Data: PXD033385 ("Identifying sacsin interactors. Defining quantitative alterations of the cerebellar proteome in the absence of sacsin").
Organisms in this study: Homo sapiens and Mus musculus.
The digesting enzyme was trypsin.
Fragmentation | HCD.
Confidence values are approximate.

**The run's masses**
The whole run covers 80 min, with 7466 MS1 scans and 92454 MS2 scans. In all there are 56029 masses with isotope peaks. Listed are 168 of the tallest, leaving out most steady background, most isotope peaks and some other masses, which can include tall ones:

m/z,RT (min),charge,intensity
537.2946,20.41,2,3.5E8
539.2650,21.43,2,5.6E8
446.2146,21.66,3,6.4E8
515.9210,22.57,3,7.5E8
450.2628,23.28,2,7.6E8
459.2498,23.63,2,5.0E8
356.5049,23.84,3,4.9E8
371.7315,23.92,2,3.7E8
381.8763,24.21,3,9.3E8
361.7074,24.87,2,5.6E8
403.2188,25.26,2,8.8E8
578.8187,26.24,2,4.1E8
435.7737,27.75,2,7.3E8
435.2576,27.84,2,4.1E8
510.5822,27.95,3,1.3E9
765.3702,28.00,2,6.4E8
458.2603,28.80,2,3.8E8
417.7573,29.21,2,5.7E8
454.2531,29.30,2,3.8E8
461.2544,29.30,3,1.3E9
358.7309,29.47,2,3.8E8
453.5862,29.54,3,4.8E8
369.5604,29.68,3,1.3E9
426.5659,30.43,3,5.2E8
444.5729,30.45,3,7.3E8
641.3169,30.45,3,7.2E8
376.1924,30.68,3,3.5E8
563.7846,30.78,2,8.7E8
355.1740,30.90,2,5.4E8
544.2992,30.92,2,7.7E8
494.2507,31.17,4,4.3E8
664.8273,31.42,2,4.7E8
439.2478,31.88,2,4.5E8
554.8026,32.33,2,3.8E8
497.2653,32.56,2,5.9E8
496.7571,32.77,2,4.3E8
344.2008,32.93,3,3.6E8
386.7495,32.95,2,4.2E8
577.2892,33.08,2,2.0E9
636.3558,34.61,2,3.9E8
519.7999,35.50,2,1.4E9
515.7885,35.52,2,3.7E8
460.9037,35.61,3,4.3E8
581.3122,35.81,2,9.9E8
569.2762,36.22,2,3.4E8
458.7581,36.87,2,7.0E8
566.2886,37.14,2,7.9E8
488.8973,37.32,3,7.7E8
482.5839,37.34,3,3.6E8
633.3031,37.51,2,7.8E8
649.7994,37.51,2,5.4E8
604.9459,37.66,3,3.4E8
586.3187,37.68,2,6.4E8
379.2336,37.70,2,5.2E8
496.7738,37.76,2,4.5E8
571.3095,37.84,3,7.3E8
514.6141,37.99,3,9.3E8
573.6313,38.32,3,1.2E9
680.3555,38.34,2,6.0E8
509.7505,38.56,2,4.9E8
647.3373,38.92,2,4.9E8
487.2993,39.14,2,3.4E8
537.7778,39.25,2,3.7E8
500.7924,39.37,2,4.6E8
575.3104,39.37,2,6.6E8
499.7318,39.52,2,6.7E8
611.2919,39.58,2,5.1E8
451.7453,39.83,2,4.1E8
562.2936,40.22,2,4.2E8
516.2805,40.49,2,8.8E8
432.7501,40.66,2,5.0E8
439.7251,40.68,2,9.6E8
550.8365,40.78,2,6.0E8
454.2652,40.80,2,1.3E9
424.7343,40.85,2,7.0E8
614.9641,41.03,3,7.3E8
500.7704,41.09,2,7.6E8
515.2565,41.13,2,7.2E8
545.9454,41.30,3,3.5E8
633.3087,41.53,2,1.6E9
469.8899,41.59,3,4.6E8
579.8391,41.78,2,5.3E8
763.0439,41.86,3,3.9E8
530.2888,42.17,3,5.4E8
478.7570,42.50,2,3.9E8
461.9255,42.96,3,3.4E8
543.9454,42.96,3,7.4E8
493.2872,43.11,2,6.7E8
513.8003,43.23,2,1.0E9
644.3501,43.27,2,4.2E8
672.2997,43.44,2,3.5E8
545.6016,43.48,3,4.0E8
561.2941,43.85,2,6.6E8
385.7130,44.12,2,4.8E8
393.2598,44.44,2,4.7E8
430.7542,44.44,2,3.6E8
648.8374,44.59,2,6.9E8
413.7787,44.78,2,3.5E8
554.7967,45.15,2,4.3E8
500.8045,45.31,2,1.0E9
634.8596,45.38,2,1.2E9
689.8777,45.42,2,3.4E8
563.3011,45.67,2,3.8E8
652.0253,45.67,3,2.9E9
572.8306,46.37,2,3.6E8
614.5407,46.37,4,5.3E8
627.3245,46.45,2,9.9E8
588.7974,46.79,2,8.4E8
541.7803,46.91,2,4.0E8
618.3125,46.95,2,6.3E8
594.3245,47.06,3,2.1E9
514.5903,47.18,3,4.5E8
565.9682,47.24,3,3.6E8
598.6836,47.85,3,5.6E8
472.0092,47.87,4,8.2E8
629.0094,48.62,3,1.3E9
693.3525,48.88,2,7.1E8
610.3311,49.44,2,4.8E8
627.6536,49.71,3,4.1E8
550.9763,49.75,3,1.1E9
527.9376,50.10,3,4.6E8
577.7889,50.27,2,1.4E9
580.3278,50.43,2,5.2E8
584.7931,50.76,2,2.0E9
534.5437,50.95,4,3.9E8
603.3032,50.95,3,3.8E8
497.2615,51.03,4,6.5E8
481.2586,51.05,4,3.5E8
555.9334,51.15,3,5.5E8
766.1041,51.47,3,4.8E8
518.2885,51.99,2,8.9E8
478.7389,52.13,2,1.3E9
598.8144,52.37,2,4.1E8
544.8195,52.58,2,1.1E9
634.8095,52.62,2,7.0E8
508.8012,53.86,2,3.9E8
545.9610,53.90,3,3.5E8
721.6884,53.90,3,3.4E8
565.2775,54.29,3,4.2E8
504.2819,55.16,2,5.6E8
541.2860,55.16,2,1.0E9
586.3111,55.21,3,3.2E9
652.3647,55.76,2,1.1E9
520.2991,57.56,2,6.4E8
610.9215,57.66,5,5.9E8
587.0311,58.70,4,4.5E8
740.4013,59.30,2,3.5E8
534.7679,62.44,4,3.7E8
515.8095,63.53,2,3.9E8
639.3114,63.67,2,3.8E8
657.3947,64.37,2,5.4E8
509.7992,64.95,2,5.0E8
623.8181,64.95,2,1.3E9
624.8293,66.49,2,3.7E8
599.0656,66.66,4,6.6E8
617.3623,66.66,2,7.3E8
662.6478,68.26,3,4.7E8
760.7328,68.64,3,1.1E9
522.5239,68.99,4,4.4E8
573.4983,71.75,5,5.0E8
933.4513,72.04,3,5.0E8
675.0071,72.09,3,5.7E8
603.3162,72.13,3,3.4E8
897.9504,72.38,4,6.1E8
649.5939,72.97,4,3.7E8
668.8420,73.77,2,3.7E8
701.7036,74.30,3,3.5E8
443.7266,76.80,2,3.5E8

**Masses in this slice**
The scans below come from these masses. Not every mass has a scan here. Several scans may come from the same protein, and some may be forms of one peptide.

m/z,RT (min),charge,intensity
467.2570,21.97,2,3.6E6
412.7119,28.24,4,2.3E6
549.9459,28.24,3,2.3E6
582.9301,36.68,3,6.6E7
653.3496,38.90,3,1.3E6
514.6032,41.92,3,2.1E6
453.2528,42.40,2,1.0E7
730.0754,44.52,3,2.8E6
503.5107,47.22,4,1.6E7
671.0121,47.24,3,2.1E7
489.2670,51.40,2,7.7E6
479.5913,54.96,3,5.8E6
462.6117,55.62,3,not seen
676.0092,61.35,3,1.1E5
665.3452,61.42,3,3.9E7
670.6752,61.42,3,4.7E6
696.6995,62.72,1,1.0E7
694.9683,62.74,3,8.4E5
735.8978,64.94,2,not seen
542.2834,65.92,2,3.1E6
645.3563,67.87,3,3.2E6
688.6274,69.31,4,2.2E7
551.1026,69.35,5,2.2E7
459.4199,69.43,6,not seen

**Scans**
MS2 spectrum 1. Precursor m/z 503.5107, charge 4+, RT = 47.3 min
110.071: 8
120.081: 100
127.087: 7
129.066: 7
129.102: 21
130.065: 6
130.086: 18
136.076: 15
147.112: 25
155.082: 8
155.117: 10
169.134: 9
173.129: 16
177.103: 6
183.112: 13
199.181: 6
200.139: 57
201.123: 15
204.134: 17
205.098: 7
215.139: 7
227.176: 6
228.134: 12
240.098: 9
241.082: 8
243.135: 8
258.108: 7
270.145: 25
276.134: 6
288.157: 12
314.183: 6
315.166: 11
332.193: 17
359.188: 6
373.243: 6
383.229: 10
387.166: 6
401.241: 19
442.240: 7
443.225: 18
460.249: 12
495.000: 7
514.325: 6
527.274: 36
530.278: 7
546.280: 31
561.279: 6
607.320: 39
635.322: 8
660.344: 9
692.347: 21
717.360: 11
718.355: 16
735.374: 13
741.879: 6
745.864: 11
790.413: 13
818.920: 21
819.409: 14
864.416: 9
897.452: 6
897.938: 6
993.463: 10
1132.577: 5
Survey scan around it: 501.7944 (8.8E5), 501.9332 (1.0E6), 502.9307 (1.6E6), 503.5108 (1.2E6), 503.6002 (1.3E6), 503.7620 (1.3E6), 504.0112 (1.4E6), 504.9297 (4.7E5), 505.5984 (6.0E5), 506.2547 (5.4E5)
Interpretation: NLFGPVNHEELTRDLEK [near certain, 99%]
Fragment assignments: 110.071: Imm-H; 120.081: Imm-F; 127.087: internal-GP-CO; 129.102: y1-H2O; 130.065: y2-NH3 2+; 130.086: y1-NH3; 147.112: y1; 155.082: internal-GP; 177.103: internal-FG-CO; 200.139: a2; 205.098: internal-FG; 215.139: internal-LT; 228.134: b2; 243.135: internal-EL; 527.274: y13 3+; 546.280: y14 3+; 635.322: y10 2+; 692.347: y11 2+; 741.879: y12 2+; 745.864: b13-NH3 2+; 790.413: y13 2+; 818.920: y14 2+; 1132.577: y9
Apparently also in the isolation window: ISSLLEEQFQQGK (3+), giving 201.123: b2; 204.134: y2; 288.157: b3; 332.193: y3; 401.241: b4; 460.249: y4; 514.325: b5; 607.320: y5; 735.374: y6; 864.416: y7; 993.463: y8

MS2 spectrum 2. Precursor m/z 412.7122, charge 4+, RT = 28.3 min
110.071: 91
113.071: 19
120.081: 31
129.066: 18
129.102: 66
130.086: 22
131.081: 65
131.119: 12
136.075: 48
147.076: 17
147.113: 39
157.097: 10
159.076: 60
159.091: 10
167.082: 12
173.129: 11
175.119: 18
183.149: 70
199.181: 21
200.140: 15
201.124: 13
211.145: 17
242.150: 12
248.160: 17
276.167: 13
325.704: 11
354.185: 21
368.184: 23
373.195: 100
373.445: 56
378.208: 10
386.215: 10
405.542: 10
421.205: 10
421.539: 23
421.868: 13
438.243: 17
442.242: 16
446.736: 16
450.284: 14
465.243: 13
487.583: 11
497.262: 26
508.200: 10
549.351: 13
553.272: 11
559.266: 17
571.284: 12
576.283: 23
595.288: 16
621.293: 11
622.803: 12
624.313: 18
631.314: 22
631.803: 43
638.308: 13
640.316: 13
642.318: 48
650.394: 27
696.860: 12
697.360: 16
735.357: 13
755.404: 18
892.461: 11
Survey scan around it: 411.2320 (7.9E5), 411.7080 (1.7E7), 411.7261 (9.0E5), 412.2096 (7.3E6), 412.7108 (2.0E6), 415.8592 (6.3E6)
Interpretation: ASPLQC(+57.02)VHIAEGHTK [near certain, 99%]
Fragment assignments: 110.071: Imm-H; 129.102: y1-H2O; 130.086: y1-NH3; 131.081: a2; 147.113: y1; 159.076: b2; 183.149: internal-PL-CO; 211.145: internal-PL; 242.150: internal-LQ; 248.160: y2; 373.195: y13 4+; 373.445: y13 4+ isotope; 378.208: y7 2+; 442.242: y4; 446.736: y8 2+; 553.272: y5-H2O; 571.284: y5; 576.283: y10 2+; 595.288: b11-NH3 2+; 624.313: y6-H2O; 631.314: y11-H2O 2+; 631.803: y11-NH3 2+; 640.316: y11 2+; 642.318: y6; 696.860: y12 2+; 697.360: y12 2+ isotope; 735.357: internal-PLQC(+57.02)VH; 755.404: y7; 892.461: y8

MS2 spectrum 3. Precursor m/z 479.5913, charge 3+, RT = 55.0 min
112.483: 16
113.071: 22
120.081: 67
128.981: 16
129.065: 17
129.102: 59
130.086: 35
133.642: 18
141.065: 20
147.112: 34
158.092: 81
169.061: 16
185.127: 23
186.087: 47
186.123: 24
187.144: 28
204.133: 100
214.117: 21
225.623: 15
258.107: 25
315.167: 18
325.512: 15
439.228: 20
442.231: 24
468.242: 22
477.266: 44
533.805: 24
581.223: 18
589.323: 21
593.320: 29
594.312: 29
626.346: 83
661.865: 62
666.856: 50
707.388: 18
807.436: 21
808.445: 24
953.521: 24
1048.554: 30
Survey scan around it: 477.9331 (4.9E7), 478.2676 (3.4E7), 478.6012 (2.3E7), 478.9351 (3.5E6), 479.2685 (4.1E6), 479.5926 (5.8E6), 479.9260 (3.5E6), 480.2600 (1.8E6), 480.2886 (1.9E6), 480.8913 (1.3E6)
Interpretation: NAGQIFRGFLEGK [near certain, 99%]
Fragment assignments: 120.081: Imm-F; 129.065: internal-AG; 129.102: y1-H2O; 130.086: y1-NH3; 147.112: y1; 158.092: a2; 169.061: b2-NH3; 186.087: b2; 186.123: y2-H2O; 204.133: y2; 315.167: y3-H2O; 477.266: y8 2+; 533.805: y9 2+; 589.323: y10-NH3 2+; 593.320: y5; 626.346: y11 2+; 661.865: y12 2+; 953.521: y8

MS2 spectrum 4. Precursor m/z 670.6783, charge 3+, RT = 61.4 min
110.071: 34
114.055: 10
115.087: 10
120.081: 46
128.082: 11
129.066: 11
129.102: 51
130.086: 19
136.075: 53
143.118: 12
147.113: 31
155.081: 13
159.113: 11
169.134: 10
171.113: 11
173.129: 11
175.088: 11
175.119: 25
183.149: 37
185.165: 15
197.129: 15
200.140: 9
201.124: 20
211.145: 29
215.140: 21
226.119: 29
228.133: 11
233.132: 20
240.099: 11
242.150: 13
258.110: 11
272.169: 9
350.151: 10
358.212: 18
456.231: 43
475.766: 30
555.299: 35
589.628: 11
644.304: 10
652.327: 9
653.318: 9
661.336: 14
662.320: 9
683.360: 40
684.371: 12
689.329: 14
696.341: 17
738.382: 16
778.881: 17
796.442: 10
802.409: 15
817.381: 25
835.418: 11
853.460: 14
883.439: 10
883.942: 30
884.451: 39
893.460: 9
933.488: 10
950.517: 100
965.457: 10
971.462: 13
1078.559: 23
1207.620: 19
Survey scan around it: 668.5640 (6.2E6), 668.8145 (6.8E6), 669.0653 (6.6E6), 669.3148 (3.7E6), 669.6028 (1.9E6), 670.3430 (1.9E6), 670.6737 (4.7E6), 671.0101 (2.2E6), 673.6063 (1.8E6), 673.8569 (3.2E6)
Interpretation: GSVPLFW(+15.99)EQPGLQVGSHR [likely, 75%] or none of these [long shot, 25%]
Fragment assignments: 110.071: Imm-H; 120.081: Imm-F; 143.118: internal-GL-CO; 155.081: internal-PG; 169.134: internal-VP-CO; 171.113: internal-GL; 175.119: y1; 183.149: internal-PL-CO; 197.129: internal-VP; 200.140: internal-QV-CO; 211.145: internal-PL; 226.119: b3-H2O; 228.133: internal-QV; 240.099: internal-EQ-H2O; 242.150: internal-LQ; 258.110: internal-EQ; 350.151: internal-FW(+15.99); 358.212: internal-PLF; 456.231: y4; 475.766: y9 2+; 555.299: y5; 683.360: y6; 689.329: internal-PLFW(+15.99)E; 696.341: y12-H2O 2+; 778.881: y13 2+; 796.442: y7; 835.418: y14 2+; 853.460: y8; 883.942: y15 2+; 884.451: y15 2+ isotope; 933.488: y16 2+; 950.517: y9; 1078.559: y10; 1207.620: y11

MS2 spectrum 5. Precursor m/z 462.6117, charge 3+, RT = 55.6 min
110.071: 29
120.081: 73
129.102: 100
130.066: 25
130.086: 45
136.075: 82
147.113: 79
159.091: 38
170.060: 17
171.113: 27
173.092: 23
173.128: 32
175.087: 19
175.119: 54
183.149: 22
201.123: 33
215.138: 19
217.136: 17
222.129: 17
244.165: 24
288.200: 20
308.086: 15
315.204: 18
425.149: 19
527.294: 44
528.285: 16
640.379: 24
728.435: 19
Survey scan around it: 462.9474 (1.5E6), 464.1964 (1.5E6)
Interpretation: no reliable match

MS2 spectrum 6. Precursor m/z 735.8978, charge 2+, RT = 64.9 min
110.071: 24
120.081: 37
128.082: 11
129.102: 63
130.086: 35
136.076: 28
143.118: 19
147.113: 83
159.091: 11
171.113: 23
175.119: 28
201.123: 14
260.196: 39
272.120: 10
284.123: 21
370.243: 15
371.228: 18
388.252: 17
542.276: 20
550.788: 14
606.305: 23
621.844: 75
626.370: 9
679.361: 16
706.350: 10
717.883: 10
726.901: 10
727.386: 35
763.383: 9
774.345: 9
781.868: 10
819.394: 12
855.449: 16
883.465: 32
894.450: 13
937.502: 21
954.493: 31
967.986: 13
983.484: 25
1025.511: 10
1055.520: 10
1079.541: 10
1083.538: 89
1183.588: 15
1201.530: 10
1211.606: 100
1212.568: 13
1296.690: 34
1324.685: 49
Interpretation: none found

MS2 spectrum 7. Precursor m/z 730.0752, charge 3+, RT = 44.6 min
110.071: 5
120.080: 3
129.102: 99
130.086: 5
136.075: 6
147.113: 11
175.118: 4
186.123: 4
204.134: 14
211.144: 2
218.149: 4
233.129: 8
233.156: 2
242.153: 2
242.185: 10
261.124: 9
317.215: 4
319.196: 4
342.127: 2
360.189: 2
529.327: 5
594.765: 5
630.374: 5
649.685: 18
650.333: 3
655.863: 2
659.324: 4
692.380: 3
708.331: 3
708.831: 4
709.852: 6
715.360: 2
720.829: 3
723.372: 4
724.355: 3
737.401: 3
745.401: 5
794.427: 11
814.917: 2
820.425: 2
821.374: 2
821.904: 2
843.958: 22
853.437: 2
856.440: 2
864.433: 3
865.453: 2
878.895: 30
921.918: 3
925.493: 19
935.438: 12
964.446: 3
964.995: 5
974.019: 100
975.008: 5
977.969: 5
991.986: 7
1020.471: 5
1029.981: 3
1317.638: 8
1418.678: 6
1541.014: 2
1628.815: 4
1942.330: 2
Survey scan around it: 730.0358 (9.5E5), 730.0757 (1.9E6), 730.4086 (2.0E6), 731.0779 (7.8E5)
Interpretation: LKPYVNYRAPAGIDTPLTAK [near certain, 99%]
Fragment assignments: 129.102: y1-H2O; 130.086: y1-NH3; 136.075: Imm-Y; 147.113: y1; 218.149: y2; 242.185: b2; 319.196: y3; 360.189: internal-PYV; 529.327: y5; 630.374: y6; 655.863: y13 2+; 692.380: y19 3+; 737.401: y14 2+; 745.401: y7; 794.427: y15 2+; 843.958: y16 2+; 925.493: y17 2+; 974.019: y18 2+

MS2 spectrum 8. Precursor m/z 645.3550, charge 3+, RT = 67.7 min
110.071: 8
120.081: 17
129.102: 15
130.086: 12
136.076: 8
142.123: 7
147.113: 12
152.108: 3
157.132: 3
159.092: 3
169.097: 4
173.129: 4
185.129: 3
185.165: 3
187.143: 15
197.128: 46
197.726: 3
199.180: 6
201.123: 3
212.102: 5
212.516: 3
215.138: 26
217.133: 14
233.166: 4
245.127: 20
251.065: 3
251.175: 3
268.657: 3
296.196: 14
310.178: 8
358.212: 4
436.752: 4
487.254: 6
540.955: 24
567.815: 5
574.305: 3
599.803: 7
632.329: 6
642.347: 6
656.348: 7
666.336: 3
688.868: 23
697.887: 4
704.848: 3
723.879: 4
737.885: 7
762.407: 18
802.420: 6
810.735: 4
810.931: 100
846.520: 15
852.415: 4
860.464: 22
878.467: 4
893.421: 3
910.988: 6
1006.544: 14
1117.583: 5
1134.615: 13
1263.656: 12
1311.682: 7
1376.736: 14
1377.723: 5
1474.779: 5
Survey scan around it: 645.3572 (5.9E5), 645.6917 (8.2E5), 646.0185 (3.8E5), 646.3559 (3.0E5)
Interpretation: ITVPFLEQC(+57.02)PIRGLYK [near certain, 99%]
Fragment assignments: 120.081: Imm-F; 129.102: y1-H2O; 130.086: y1-NH3; 136.076: Imm-Y; 147.113: y1; 173.129: internal-TV-CO; 187.143: a2; 197.128: b2-H2O; 201.123: internal-TV; 215.138: b2; 217.133: internal-PF-CO; 245.127: internal-PF; 296.196: b3-H2O; 310.178: y2; 358.212: internal-PFL; 487.254: internal-PFLE; 540.955: y13 3+; 567.815: y9 2+; 632.329: y10 2+; 688.868: y11 2+; 762.407: y12 2+; 802.420: y13-NH3 2+; 810.931: y13 2+; 846.520: y7; 860.464: y14 2+; 910.988: y15 2+; 1006.544: y8; 1117.583: y9-NH3; 1134.615: y9; 1263.656: y10; 1376.736: y11

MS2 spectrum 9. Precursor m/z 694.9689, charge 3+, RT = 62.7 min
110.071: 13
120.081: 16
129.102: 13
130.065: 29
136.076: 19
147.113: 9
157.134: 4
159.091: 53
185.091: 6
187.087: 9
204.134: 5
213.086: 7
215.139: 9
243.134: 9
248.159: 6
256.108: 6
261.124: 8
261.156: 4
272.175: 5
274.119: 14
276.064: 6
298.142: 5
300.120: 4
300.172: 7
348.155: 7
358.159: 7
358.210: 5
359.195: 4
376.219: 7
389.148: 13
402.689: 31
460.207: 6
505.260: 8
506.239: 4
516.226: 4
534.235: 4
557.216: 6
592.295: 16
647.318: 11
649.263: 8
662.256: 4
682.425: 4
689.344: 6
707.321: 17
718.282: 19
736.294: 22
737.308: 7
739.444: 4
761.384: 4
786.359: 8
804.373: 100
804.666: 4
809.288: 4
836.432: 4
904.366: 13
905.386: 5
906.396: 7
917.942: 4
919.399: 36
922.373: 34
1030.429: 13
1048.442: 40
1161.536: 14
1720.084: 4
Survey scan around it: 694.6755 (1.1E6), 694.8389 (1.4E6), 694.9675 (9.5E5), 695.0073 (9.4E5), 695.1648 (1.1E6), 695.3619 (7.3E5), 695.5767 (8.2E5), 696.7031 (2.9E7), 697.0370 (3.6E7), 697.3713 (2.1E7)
Interpretation: IC(+57.02)DPYSWLEDPDSEQTK [near certain, 99%]
Fragment assignments: 129.102: y1-H2O; 136.076: Imm-Y; 147.113: y1; 159.091: Imm-W; 185.091: internal-DP-CO; 213.086: internal-DP; 215.139: internal-LE-CO; 243.134: internal-LE; 248.159: y2; 256.108: b2-H2O; 261.124: internal-PY; 272.175: internal-WL-CO; 274.119: b2; 276.064: internal-C(+57.02)D; 300.120: internal-PDS; 300.172: internal-WL; 348.155: internal-PYS; 358.159: internal-LED; 358.210: y3-H2O; 359.195: y3-NH3; 376.219: y3; 389.148: b3; 402.689: y7 2+; 460.207: y8 2+; 505.260: y4; 534.235: internal-PYSW; 557.216: internal-PDSEQ; 592.295: y5; 647.318: internal-PYSWL; 649.263: b5; 707.321: y6; 718.282: b6-H2O; 736.294: b6; 786.359: y7-H2O; 804.373: y7; 904.366: b7-H2O; 905.386: y15 2+; 919.399: y8; 922.373: b7; 1030.429: y9-H2O; 1048.442: y9; 1161.536: y10

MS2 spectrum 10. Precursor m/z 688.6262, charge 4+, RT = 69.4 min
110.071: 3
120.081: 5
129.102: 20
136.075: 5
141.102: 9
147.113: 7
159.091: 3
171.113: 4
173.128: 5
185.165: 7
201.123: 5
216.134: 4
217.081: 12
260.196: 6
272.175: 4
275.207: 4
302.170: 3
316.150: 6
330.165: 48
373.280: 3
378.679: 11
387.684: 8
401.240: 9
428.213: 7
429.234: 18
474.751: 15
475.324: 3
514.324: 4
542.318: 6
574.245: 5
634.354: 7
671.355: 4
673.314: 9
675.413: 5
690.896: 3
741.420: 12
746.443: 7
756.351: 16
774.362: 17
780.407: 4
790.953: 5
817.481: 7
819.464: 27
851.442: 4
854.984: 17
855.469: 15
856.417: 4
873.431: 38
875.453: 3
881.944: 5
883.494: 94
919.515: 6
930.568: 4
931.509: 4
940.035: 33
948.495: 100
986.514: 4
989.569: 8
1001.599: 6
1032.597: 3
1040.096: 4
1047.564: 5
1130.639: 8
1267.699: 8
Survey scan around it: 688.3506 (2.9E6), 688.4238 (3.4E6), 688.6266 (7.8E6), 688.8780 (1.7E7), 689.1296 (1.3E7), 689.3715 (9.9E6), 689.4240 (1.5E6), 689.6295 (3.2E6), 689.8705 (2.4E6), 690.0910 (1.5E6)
Interpretation: SKDDQVTVIGAGVTLHEALAAAESLKK [near certain, 99%]
Fragment assignments: 110.071: Imm-H; 129.102: y1-H2O; 147.113: y1; 171.113: internal-IG; 173.128: internal-VT-CO; 201.123: internal-VT; 216.134: b2; 217.081: internal-ES; 275.207: y2; 330.165: internal-ESL; 378.679: b7-H2O 2+; 387.684: b7 2+; 428.213: b8-H2O 2+; 475.324: y4; 574.245: b5; 634.354: y12 2+; 673.314: b6; 690.896: y13 2+; 741.420: y14 2+; 746.443: y7; 756.351: b7-H2O; 774.362: b7; 790.953: y15 2+; 817.481: y8; 819.464: y16 2+; 854.984: y17 2+; 873.431: b8; 883.494: y18 2+; 930.568: y9; 940.035: y19 2+; 986.514: b9; 989.569: y20 2+; 1001.599: y10; 1040.096: y21 2+; 1130.639: y11; 1267.699: y12

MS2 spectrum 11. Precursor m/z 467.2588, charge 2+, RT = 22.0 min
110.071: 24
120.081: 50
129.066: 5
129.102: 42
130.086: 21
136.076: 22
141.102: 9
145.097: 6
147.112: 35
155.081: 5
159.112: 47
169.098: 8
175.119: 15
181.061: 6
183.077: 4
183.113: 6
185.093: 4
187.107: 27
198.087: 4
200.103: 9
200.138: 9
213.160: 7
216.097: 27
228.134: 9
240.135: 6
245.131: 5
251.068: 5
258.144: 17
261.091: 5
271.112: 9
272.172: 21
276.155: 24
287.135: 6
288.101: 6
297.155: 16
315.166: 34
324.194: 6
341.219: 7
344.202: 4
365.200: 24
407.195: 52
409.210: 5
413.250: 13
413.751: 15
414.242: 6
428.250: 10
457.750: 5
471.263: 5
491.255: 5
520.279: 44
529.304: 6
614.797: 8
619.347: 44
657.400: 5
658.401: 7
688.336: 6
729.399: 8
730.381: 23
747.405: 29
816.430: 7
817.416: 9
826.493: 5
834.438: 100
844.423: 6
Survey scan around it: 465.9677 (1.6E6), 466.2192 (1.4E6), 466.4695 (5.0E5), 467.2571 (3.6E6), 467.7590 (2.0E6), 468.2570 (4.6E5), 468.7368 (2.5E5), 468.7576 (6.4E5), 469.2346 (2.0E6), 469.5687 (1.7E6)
Interpretation: VSQVIMEK [near certain, 99%]
Fragment assignments: 129.102: y1-H2O; 130.086: y1-NH3; 147.112: y1; 159.112: a2; 169.098: b2-H2O; 187.107: b2; 198.087: internal-SQ-H2O; 200.138: internal-QV-CO; 213.160: internal-VI; 216.097: internal-SQ; 228.134: internal-QV; 245.131: internal-IM; 258.144: y2-H2O; 261.091: internal-ME; 276.155: y2; 297.155: b3-H2O; 315.166: b3; 341.219: internal-QVI; 344.202: internal-VIM; 365.200: y6-H2O 2+; 407.195: y3; 409.210: y7-NH3 2+; 428.250: internal-SQVI; 520.279: y4; 619.347: y5; 729.399: y6-H2O; 730.381: y6-NH3; 747.405: y6; 816.430: y7-H2O; 817.416: y7-NH3; 834.438: y7

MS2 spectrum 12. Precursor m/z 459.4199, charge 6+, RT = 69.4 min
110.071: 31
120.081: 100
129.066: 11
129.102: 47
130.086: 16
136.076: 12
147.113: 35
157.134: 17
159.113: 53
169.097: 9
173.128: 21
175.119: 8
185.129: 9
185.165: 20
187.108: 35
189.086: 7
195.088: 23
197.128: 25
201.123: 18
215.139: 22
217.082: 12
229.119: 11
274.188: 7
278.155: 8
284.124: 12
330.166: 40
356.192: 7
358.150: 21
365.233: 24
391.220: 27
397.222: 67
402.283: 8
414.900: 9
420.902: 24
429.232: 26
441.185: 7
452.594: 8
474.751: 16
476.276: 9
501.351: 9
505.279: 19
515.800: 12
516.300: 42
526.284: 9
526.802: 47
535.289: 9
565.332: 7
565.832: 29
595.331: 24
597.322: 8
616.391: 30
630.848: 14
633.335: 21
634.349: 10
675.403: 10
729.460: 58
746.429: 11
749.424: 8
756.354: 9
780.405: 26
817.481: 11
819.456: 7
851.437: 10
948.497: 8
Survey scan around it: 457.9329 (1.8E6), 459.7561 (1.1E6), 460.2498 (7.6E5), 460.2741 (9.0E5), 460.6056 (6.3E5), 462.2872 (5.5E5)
Same neutral mass as scan 10, in a different charge state and at about the same time. The peaks in common include scan 10's y1, y7, y8, y12 2+ and y16 2+.
Interpretation: SKDDQVTVIGAGVTLHEALAAAESLKK [very likely, 90%]
Fragment assignments: 110.071: Imm-H; 129.102: y1-H2O; 130.086: y1-NH3; 147.113: y1; 159.113: y4 3+; 565.832: y11 2+; 634.349: y12 2+; 675.403: y6; 746.429: y7; 756.354: b7-H2O; 817.481: y8; 819.456: y16 2+

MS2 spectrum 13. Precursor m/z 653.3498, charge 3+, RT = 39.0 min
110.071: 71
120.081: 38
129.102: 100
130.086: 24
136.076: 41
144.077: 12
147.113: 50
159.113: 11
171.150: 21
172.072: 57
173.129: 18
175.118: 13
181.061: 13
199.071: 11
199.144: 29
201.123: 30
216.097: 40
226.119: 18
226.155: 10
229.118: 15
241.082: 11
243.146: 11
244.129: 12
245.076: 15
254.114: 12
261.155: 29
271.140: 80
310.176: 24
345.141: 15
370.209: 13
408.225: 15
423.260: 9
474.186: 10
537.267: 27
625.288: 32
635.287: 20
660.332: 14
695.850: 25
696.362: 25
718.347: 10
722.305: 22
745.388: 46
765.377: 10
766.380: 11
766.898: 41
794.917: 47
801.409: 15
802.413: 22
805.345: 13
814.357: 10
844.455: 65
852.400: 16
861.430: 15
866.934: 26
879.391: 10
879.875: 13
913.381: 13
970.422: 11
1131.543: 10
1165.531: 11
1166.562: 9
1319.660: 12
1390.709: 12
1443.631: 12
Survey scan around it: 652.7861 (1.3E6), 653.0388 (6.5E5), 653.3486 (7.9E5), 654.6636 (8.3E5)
Interpretation: NGVVVVATSNRPPEDLYK [near certain, 99%]
Fragment assignments: 129.102: y1-H2O; 130.086: y1-NH3; 136.076: Imm-Y; 144.077: a2; 147.113: y1; 172.072: b2; 243.146: a3; 254.114: b3-NH3; 271.140: b3; 310.176: y2; 370.209: b4; 423.260: y3; 660.332: y11 2+; 695.850: y12 2+; 745.388: y13 2+; 794.917: y14 2+; 844.455: y15 2+; 861.430: y7; 1319.660: y11

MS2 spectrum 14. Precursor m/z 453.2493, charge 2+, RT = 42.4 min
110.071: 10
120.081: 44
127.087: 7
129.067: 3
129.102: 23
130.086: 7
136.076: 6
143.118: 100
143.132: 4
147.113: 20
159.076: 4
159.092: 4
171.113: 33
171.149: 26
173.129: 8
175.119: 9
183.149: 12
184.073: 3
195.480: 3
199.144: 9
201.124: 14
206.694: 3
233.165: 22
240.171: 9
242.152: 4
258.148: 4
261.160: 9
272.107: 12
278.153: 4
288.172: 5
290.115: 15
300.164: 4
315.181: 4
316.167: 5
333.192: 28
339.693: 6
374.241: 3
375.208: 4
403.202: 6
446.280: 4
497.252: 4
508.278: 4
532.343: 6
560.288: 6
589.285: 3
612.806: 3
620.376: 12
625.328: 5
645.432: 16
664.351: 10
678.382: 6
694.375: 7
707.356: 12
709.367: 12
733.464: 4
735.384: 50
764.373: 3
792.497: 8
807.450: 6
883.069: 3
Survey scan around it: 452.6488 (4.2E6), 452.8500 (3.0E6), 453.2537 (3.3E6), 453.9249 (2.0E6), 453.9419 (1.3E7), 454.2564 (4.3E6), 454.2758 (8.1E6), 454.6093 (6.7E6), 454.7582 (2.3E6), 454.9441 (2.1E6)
Interpretation: AVASMIWK [very likely, 95%]
Fragment assignments: 129.102: y1-H2O; 130.086: y1-NH3; 143.118: a2; 147.113: y1; 159.092: Imm-W; 171.113: b2; 242.152: b3; 272.107: internal-ASM-H2O; 290.115: internal-ASM; 315.181: y2-H2O; 316.167: y2-NH3; 333.192: y2; 403.202: internal-ASMI; 446.280: y3; 560.288: y4-NH3; 664.351: y5; 735.384: y6

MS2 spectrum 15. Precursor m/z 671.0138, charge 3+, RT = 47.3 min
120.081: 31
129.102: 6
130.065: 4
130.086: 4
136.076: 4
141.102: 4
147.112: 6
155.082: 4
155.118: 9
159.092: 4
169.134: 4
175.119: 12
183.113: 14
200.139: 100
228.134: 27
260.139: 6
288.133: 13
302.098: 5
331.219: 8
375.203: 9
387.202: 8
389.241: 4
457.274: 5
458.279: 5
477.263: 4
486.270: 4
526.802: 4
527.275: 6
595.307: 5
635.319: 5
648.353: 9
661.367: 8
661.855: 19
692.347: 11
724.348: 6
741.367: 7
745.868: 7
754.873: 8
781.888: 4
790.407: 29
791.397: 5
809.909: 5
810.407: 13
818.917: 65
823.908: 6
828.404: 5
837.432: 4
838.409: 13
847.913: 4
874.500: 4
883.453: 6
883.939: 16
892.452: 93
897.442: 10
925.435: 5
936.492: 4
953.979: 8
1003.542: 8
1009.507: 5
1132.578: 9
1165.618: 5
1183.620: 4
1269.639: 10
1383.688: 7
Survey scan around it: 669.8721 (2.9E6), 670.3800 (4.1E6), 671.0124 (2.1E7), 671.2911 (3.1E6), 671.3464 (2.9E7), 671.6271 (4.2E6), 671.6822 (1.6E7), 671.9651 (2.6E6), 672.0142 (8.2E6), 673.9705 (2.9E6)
The same neutral mass as scan 1, in a different charge state and at about the same time. Recurring here: that scan's b2, y1, y9, y10 2+, y11 2+, y13 2+ and y14 2+.
Interpretation: NLFGPVNHEELTRDLEK [near certain, 99%]
Fragment assignments: 120.081: Imm-F; 129.102: y1-H2O; 130.086: y1-NH3; 147.112: y1; 155.082: internal-GP; 200.139: a2; 228.134: b2; 375.203: b3; 389.241: y3; 486.270: internal-LTRD; 595.307: y15 3+; 635.319: y10 2+; 692.347: y11 2+; 745.868: b13-NH3 2+; 781.888: y13-NH3 2+; 790.407: y13 2+; 809.909: y14-H2O 2+; 810.407: y14-NH3 2+; 818.917: y14 2+; 874.500: y7; 883.453: y15-H2O 2+; 883.939: y15-NH3 2+; 892.452: y15 2+; 1003.542: y8; 1132.578: y9; 1269.639: y10; 1383.688: y11

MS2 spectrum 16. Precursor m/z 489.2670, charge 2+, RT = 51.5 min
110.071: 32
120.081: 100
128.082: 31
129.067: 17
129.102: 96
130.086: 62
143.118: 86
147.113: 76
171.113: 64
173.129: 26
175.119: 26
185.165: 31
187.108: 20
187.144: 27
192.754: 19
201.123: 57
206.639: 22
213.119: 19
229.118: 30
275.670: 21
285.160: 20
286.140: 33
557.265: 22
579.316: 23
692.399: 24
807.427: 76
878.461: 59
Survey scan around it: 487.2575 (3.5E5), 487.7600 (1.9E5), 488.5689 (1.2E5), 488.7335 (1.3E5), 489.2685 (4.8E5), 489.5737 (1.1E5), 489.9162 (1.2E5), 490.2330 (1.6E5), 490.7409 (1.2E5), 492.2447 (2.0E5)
Interpretation: VADLADFVK [near certain, 99%]
Fragment assignments: 120.081: Imm-F; 129.102: y1-H2O; 130.086: y1-NH3; 143.118: a2; 147.113: y1; 171.113: b2; 201.123: internal-DL-CO; 229.118: internal-DL; 286.140: b3; 579.316: y5; 692.399: y6; 807.427: y7; 878.461: y8

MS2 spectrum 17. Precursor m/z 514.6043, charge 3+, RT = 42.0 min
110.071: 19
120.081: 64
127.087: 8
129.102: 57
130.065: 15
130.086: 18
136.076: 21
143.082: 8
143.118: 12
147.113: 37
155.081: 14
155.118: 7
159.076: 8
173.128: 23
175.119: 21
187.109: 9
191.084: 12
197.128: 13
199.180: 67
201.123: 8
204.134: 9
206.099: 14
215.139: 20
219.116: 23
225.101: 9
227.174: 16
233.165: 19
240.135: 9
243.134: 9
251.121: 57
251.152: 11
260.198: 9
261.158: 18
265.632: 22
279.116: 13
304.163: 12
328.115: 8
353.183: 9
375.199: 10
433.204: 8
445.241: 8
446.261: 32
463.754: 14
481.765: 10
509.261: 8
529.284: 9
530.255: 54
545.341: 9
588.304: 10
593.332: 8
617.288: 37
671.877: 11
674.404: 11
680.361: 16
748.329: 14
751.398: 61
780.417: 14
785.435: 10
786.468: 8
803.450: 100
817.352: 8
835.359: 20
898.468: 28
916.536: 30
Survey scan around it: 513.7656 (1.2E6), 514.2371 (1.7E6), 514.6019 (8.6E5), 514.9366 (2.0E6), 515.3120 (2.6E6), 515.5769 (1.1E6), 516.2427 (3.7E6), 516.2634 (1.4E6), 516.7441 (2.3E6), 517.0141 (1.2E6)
Interpretation: IRVC(+57.02)VGT(-18.01)WNVNGGK [long shot, 35%] or none of these [likely, 65%]
Fragment assignments: 127.087: b2-NH3 2+; 129.102: y1-H2O; 130.086: y1-NH3; 147.113: y1; 187.109: y2-NH3; 204.134: y2; 261.158: y3; 375.199: y4; 529.284: b4; 588.304: y6; 751.398: b7-NH3

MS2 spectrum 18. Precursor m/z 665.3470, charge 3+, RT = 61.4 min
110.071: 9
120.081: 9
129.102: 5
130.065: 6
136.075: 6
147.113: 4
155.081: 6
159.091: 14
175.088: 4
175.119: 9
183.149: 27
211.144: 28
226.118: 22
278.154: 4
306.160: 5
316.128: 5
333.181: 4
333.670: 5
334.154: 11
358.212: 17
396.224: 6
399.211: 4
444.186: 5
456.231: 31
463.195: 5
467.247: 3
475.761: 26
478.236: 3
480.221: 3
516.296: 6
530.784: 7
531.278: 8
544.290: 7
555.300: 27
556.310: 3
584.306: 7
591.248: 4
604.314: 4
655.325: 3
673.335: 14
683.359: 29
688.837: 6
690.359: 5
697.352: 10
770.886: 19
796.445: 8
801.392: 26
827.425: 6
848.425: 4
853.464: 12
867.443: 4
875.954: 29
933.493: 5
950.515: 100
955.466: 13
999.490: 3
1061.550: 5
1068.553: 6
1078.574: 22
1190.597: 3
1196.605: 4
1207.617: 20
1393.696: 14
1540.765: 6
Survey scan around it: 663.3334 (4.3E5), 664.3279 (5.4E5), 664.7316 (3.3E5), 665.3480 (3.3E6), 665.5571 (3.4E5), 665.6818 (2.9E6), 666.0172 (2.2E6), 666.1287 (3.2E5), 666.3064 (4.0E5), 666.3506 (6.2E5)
Interpretation: GSVPLFWEQPGLQVGSHR [near certain, 99%]
Fragment assignments: 110.071: Imm-H; 120.081: Imm-F; 155.081: internal-PG; 159.091: Imm-W; 175.119: y1; 183.149: internal-PL-CO; 211.144: internal-PL; 226.118: b3-H2O; 278.154: y5 2+; 306.160: internal-FW-CO; 316.128: internal-WE; 333.181: y6-H2O 2+; 333.670: y6-NH3 2+; 334.154: internal-FW; 358.212: internal-PLF; 396.224: internal-QPGL; 399.211: y3; 444.186: internal-WEQ; 456.231: y4; 463.195: internal-FWE; 467.247: y9-NH3 2+; 475.761: y9 2+; 530.784: y10-H2O 2+; 531.278: y10-NH3 2+; 544.290: internal-PLFW; 555.300: y5; 584.306: y15 3+; 604.314: y11 2+; 673.335: internal-PLFWE; 683.359: y6; 688.837: y12-NH3 2+; 697.352: y12 2+; 770.886: y13 2+; 796.445: y7; 801.392: internal-PLFWEQ; 827.425: y14 2+; 853.464: y8; 867.443: y15-NH3 2+; 875.954: y15 2+; 933.493: y9-NH3; 950.515: y9; 1061.550: y10-NH3; 1078.574: y10; 1190.597: y11-NH3; 1207.617: y11; 1393.696: y12; 1540.765: y13

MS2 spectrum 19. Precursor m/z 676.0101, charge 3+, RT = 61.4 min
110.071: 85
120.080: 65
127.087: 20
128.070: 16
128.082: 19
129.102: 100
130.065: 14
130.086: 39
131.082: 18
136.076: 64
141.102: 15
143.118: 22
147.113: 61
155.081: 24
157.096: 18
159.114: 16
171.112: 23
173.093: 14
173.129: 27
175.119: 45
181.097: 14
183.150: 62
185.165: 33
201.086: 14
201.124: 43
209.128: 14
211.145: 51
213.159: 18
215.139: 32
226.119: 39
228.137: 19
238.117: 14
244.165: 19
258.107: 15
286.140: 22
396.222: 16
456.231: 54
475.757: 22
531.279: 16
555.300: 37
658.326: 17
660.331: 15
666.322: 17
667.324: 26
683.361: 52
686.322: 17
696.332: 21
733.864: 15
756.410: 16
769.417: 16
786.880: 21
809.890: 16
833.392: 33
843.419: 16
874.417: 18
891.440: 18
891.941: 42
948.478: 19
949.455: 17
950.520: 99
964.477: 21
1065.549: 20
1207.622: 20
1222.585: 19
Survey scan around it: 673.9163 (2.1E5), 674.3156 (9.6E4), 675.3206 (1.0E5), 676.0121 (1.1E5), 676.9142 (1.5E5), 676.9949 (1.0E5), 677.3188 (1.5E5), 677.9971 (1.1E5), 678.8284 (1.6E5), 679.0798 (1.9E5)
Against scan 18, this peptide measures about 31.99 Da heavier. Shared peaks include that scan's y1, y4, y5, y6, y9, y9 2+ and y11. Shifted by that mass, divided by the ion's charge: scan 18's y13 2+ to 786.880, y14 2+ to 843.419, y15 2+ to 891.941.
Interpretation: GSVPLFW(+31.99)EQPGLQVGSHR [very likely, 85%] or none of these [long shot, 15%]
Fragment assignments: 110.071: Imm-H; 120.080: Imm-F; 175.119: y1; 226.119: b3-H2O; 396.222: internal-QPGL; 456.231: y4; 475.757: y9 2+; 531.279: y10-NH3 2+; 555.300: y5; 666.322: y6-NH3; 683.361: y6; 786.880: y13 2+; 843.419: y14 2+; 891.941: y15 2+; 950.520: y9; 1207.622: y11

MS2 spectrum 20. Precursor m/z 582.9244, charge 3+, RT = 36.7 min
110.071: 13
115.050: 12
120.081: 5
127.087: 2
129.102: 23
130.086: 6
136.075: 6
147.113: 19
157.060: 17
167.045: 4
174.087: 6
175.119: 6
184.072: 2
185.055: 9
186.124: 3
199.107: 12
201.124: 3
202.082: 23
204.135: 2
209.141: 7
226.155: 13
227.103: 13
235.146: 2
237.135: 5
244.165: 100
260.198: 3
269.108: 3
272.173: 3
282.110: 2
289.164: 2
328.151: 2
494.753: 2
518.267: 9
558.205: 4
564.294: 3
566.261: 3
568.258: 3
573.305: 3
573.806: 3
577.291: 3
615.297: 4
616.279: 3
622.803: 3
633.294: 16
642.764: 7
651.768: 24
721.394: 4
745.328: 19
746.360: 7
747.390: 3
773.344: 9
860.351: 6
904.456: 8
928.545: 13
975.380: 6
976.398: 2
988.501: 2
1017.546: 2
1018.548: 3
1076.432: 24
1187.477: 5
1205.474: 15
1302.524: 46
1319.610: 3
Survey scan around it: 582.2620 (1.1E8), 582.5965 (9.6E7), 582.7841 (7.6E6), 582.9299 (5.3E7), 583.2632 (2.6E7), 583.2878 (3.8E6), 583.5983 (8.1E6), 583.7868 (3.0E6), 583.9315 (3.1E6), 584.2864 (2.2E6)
Interpretation: SNPETDDYRYFDPK [very likely, 90%]
Fragment assignments: 120.081: Imm-F; 129.102: y1-H2O; 130.086: y1-NH3; 136.075: Imm-Y; 147.113: y1; 174.087: a2; 184.072: b2-H2O; 185.055: b2-NH3; 202.082: b2; 226.155: y2-H2O; 244.165: y2; 282.110: b3-NH3; 328.151: internal-PET; 494.753: y7 2+; 558.205: internal-PETDD; 773.344: y12 2+; 988.501: y7; 1319.610: y10

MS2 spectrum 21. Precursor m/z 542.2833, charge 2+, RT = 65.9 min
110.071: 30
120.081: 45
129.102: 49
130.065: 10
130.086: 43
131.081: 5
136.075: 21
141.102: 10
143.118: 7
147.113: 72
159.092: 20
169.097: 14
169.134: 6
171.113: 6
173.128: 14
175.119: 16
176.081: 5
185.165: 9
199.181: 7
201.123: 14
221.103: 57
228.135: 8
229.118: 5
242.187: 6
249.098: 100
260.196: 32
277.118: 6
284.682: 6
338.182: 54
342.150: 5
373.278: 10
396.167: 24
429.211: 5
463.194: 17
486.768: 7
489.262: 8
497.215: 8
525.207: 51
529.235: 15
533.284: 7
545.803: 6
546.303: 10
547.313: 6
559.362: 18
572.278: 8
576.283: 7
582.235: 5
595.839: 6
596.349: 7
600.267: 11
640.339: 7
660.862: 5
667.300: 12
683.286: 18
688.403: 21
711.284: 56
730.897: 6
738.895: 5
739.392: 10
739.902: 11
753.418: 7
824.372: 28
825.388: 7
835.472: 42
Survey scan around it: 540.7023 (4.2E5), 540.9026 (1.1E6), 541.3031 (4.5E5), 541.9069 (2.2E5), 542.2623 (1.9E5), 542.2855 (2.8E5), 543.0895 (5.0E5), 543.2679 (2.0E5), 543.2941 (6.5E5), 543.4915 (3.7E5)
Interpretation: (-17.03)-QHFEWLLK [near certain, 99%]
Fragment assignments: 110.071: Imm-H; 120.081: Imm-F; 129.102: y1-H2O; 130.086: y1-NH3; 147.113: y1; 159.092: Imm-W; 221.103: a2; 242.187: y2-H2O; 249.098: b2; 260.196: y2; 277.118: internal-FE; 373.278: y3; 396.167: b3; 429.211: internal-EWL; 463.194: internal-FEW; 486.768: y7 2+; 497.215: a4; 525.207: b4; 559.362: y4; 576.283: internal-FEWL; 688.403: y5; 711.284: b5; 824.372: b6; 835.472: y6

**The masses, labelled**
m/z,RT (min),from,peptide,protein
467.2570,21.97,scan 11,VSQVIMEK,Psip1
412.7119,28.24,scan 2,ASPLQC(+57.02)VHIAEGHTK,Kif21a
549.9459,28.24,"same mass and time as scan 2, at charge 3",ASPLQC(+57.02)VHIAEGHTK,Kif21a
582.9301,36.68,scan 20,SNPETDDYRYFDPK,Scfd1
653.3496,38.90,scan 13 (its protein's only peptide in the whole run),NGVVVVATSNRPPEDLYK,Afg1l (rests on one peptide)
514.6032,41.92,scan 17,IRVC(+57.02)VGT(-18.01)WNVNGGK (only a guess),"Synj1, if the peptide is right"
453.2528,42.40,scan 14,AVASMIWK,Mipep
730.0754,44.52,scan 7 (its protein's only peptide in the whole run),LKPYVNYRAPAGIDTPLTAK,Mrpl41 (rests on one peptide)
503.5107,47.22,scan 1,NLFGPVNHEELTRDLEK,Cdkn1b
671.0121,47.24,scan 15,NLFGPVNHEELTRDLEK,Cdkn1b
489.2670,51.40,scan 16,VADLADFVK,Mipep
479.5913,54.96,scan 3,NAGQIFRGFLEGK,Synj1
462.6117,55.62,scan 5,not assigned,-
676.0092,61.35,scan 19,GSVPLFW(+31.99)EQPGLQVGSHR,Synj1
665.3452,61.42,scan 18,GSVPLFWEQPGLQVGSHR,Synj1
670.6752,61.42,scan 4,GSVPLFW(+15.99)EQPGLQVGSHR (uncertain),"Synj1, if the peptide is right"
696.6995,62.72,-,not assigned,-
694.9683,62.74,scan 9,IC(+57.02)DPYSWLEDPDSEQTK,Prep
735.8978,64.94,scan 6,not assigned,-
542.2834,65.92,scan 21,(-17.03)-QHFEWLLK,Prep
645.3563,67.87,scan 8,ITVPFLEQC(+57.02)PIRGLYK,Prep
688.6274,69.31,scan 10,SKDDQVTVIGAGVTLHEALAAAESLKK,Tkt
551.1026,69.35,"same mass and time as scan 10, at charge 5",SKDDQVTVIGAGVTLHEALAAAESLKK,Tkt
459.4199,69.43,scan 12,SKDDQVTVIGAGVTLHEALAAAESLKK,Tkt

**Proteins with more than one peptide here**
- Scans 3, 18 and 19: 2 peptides of Synaptojanin-1 (Synj1, Q8CHC4). These scans cover residues 251-268 and 765-777 of its 1574 residues. Scans 4 and 17 may belong here too.
- Scans 8, 9 and 21: 3 peptides of Prolyl endopeptidase (Prep, Q9QUR6). These scans cover residues 24-40, 49-64 and 606-613 of its 710 residues.
- Scans 14 and 16: 2 peptides of Mitochondrial intermediate peptidase (Mipep, A6H611). These scans cover residues 116-124 and 638-645 of its 711 residues.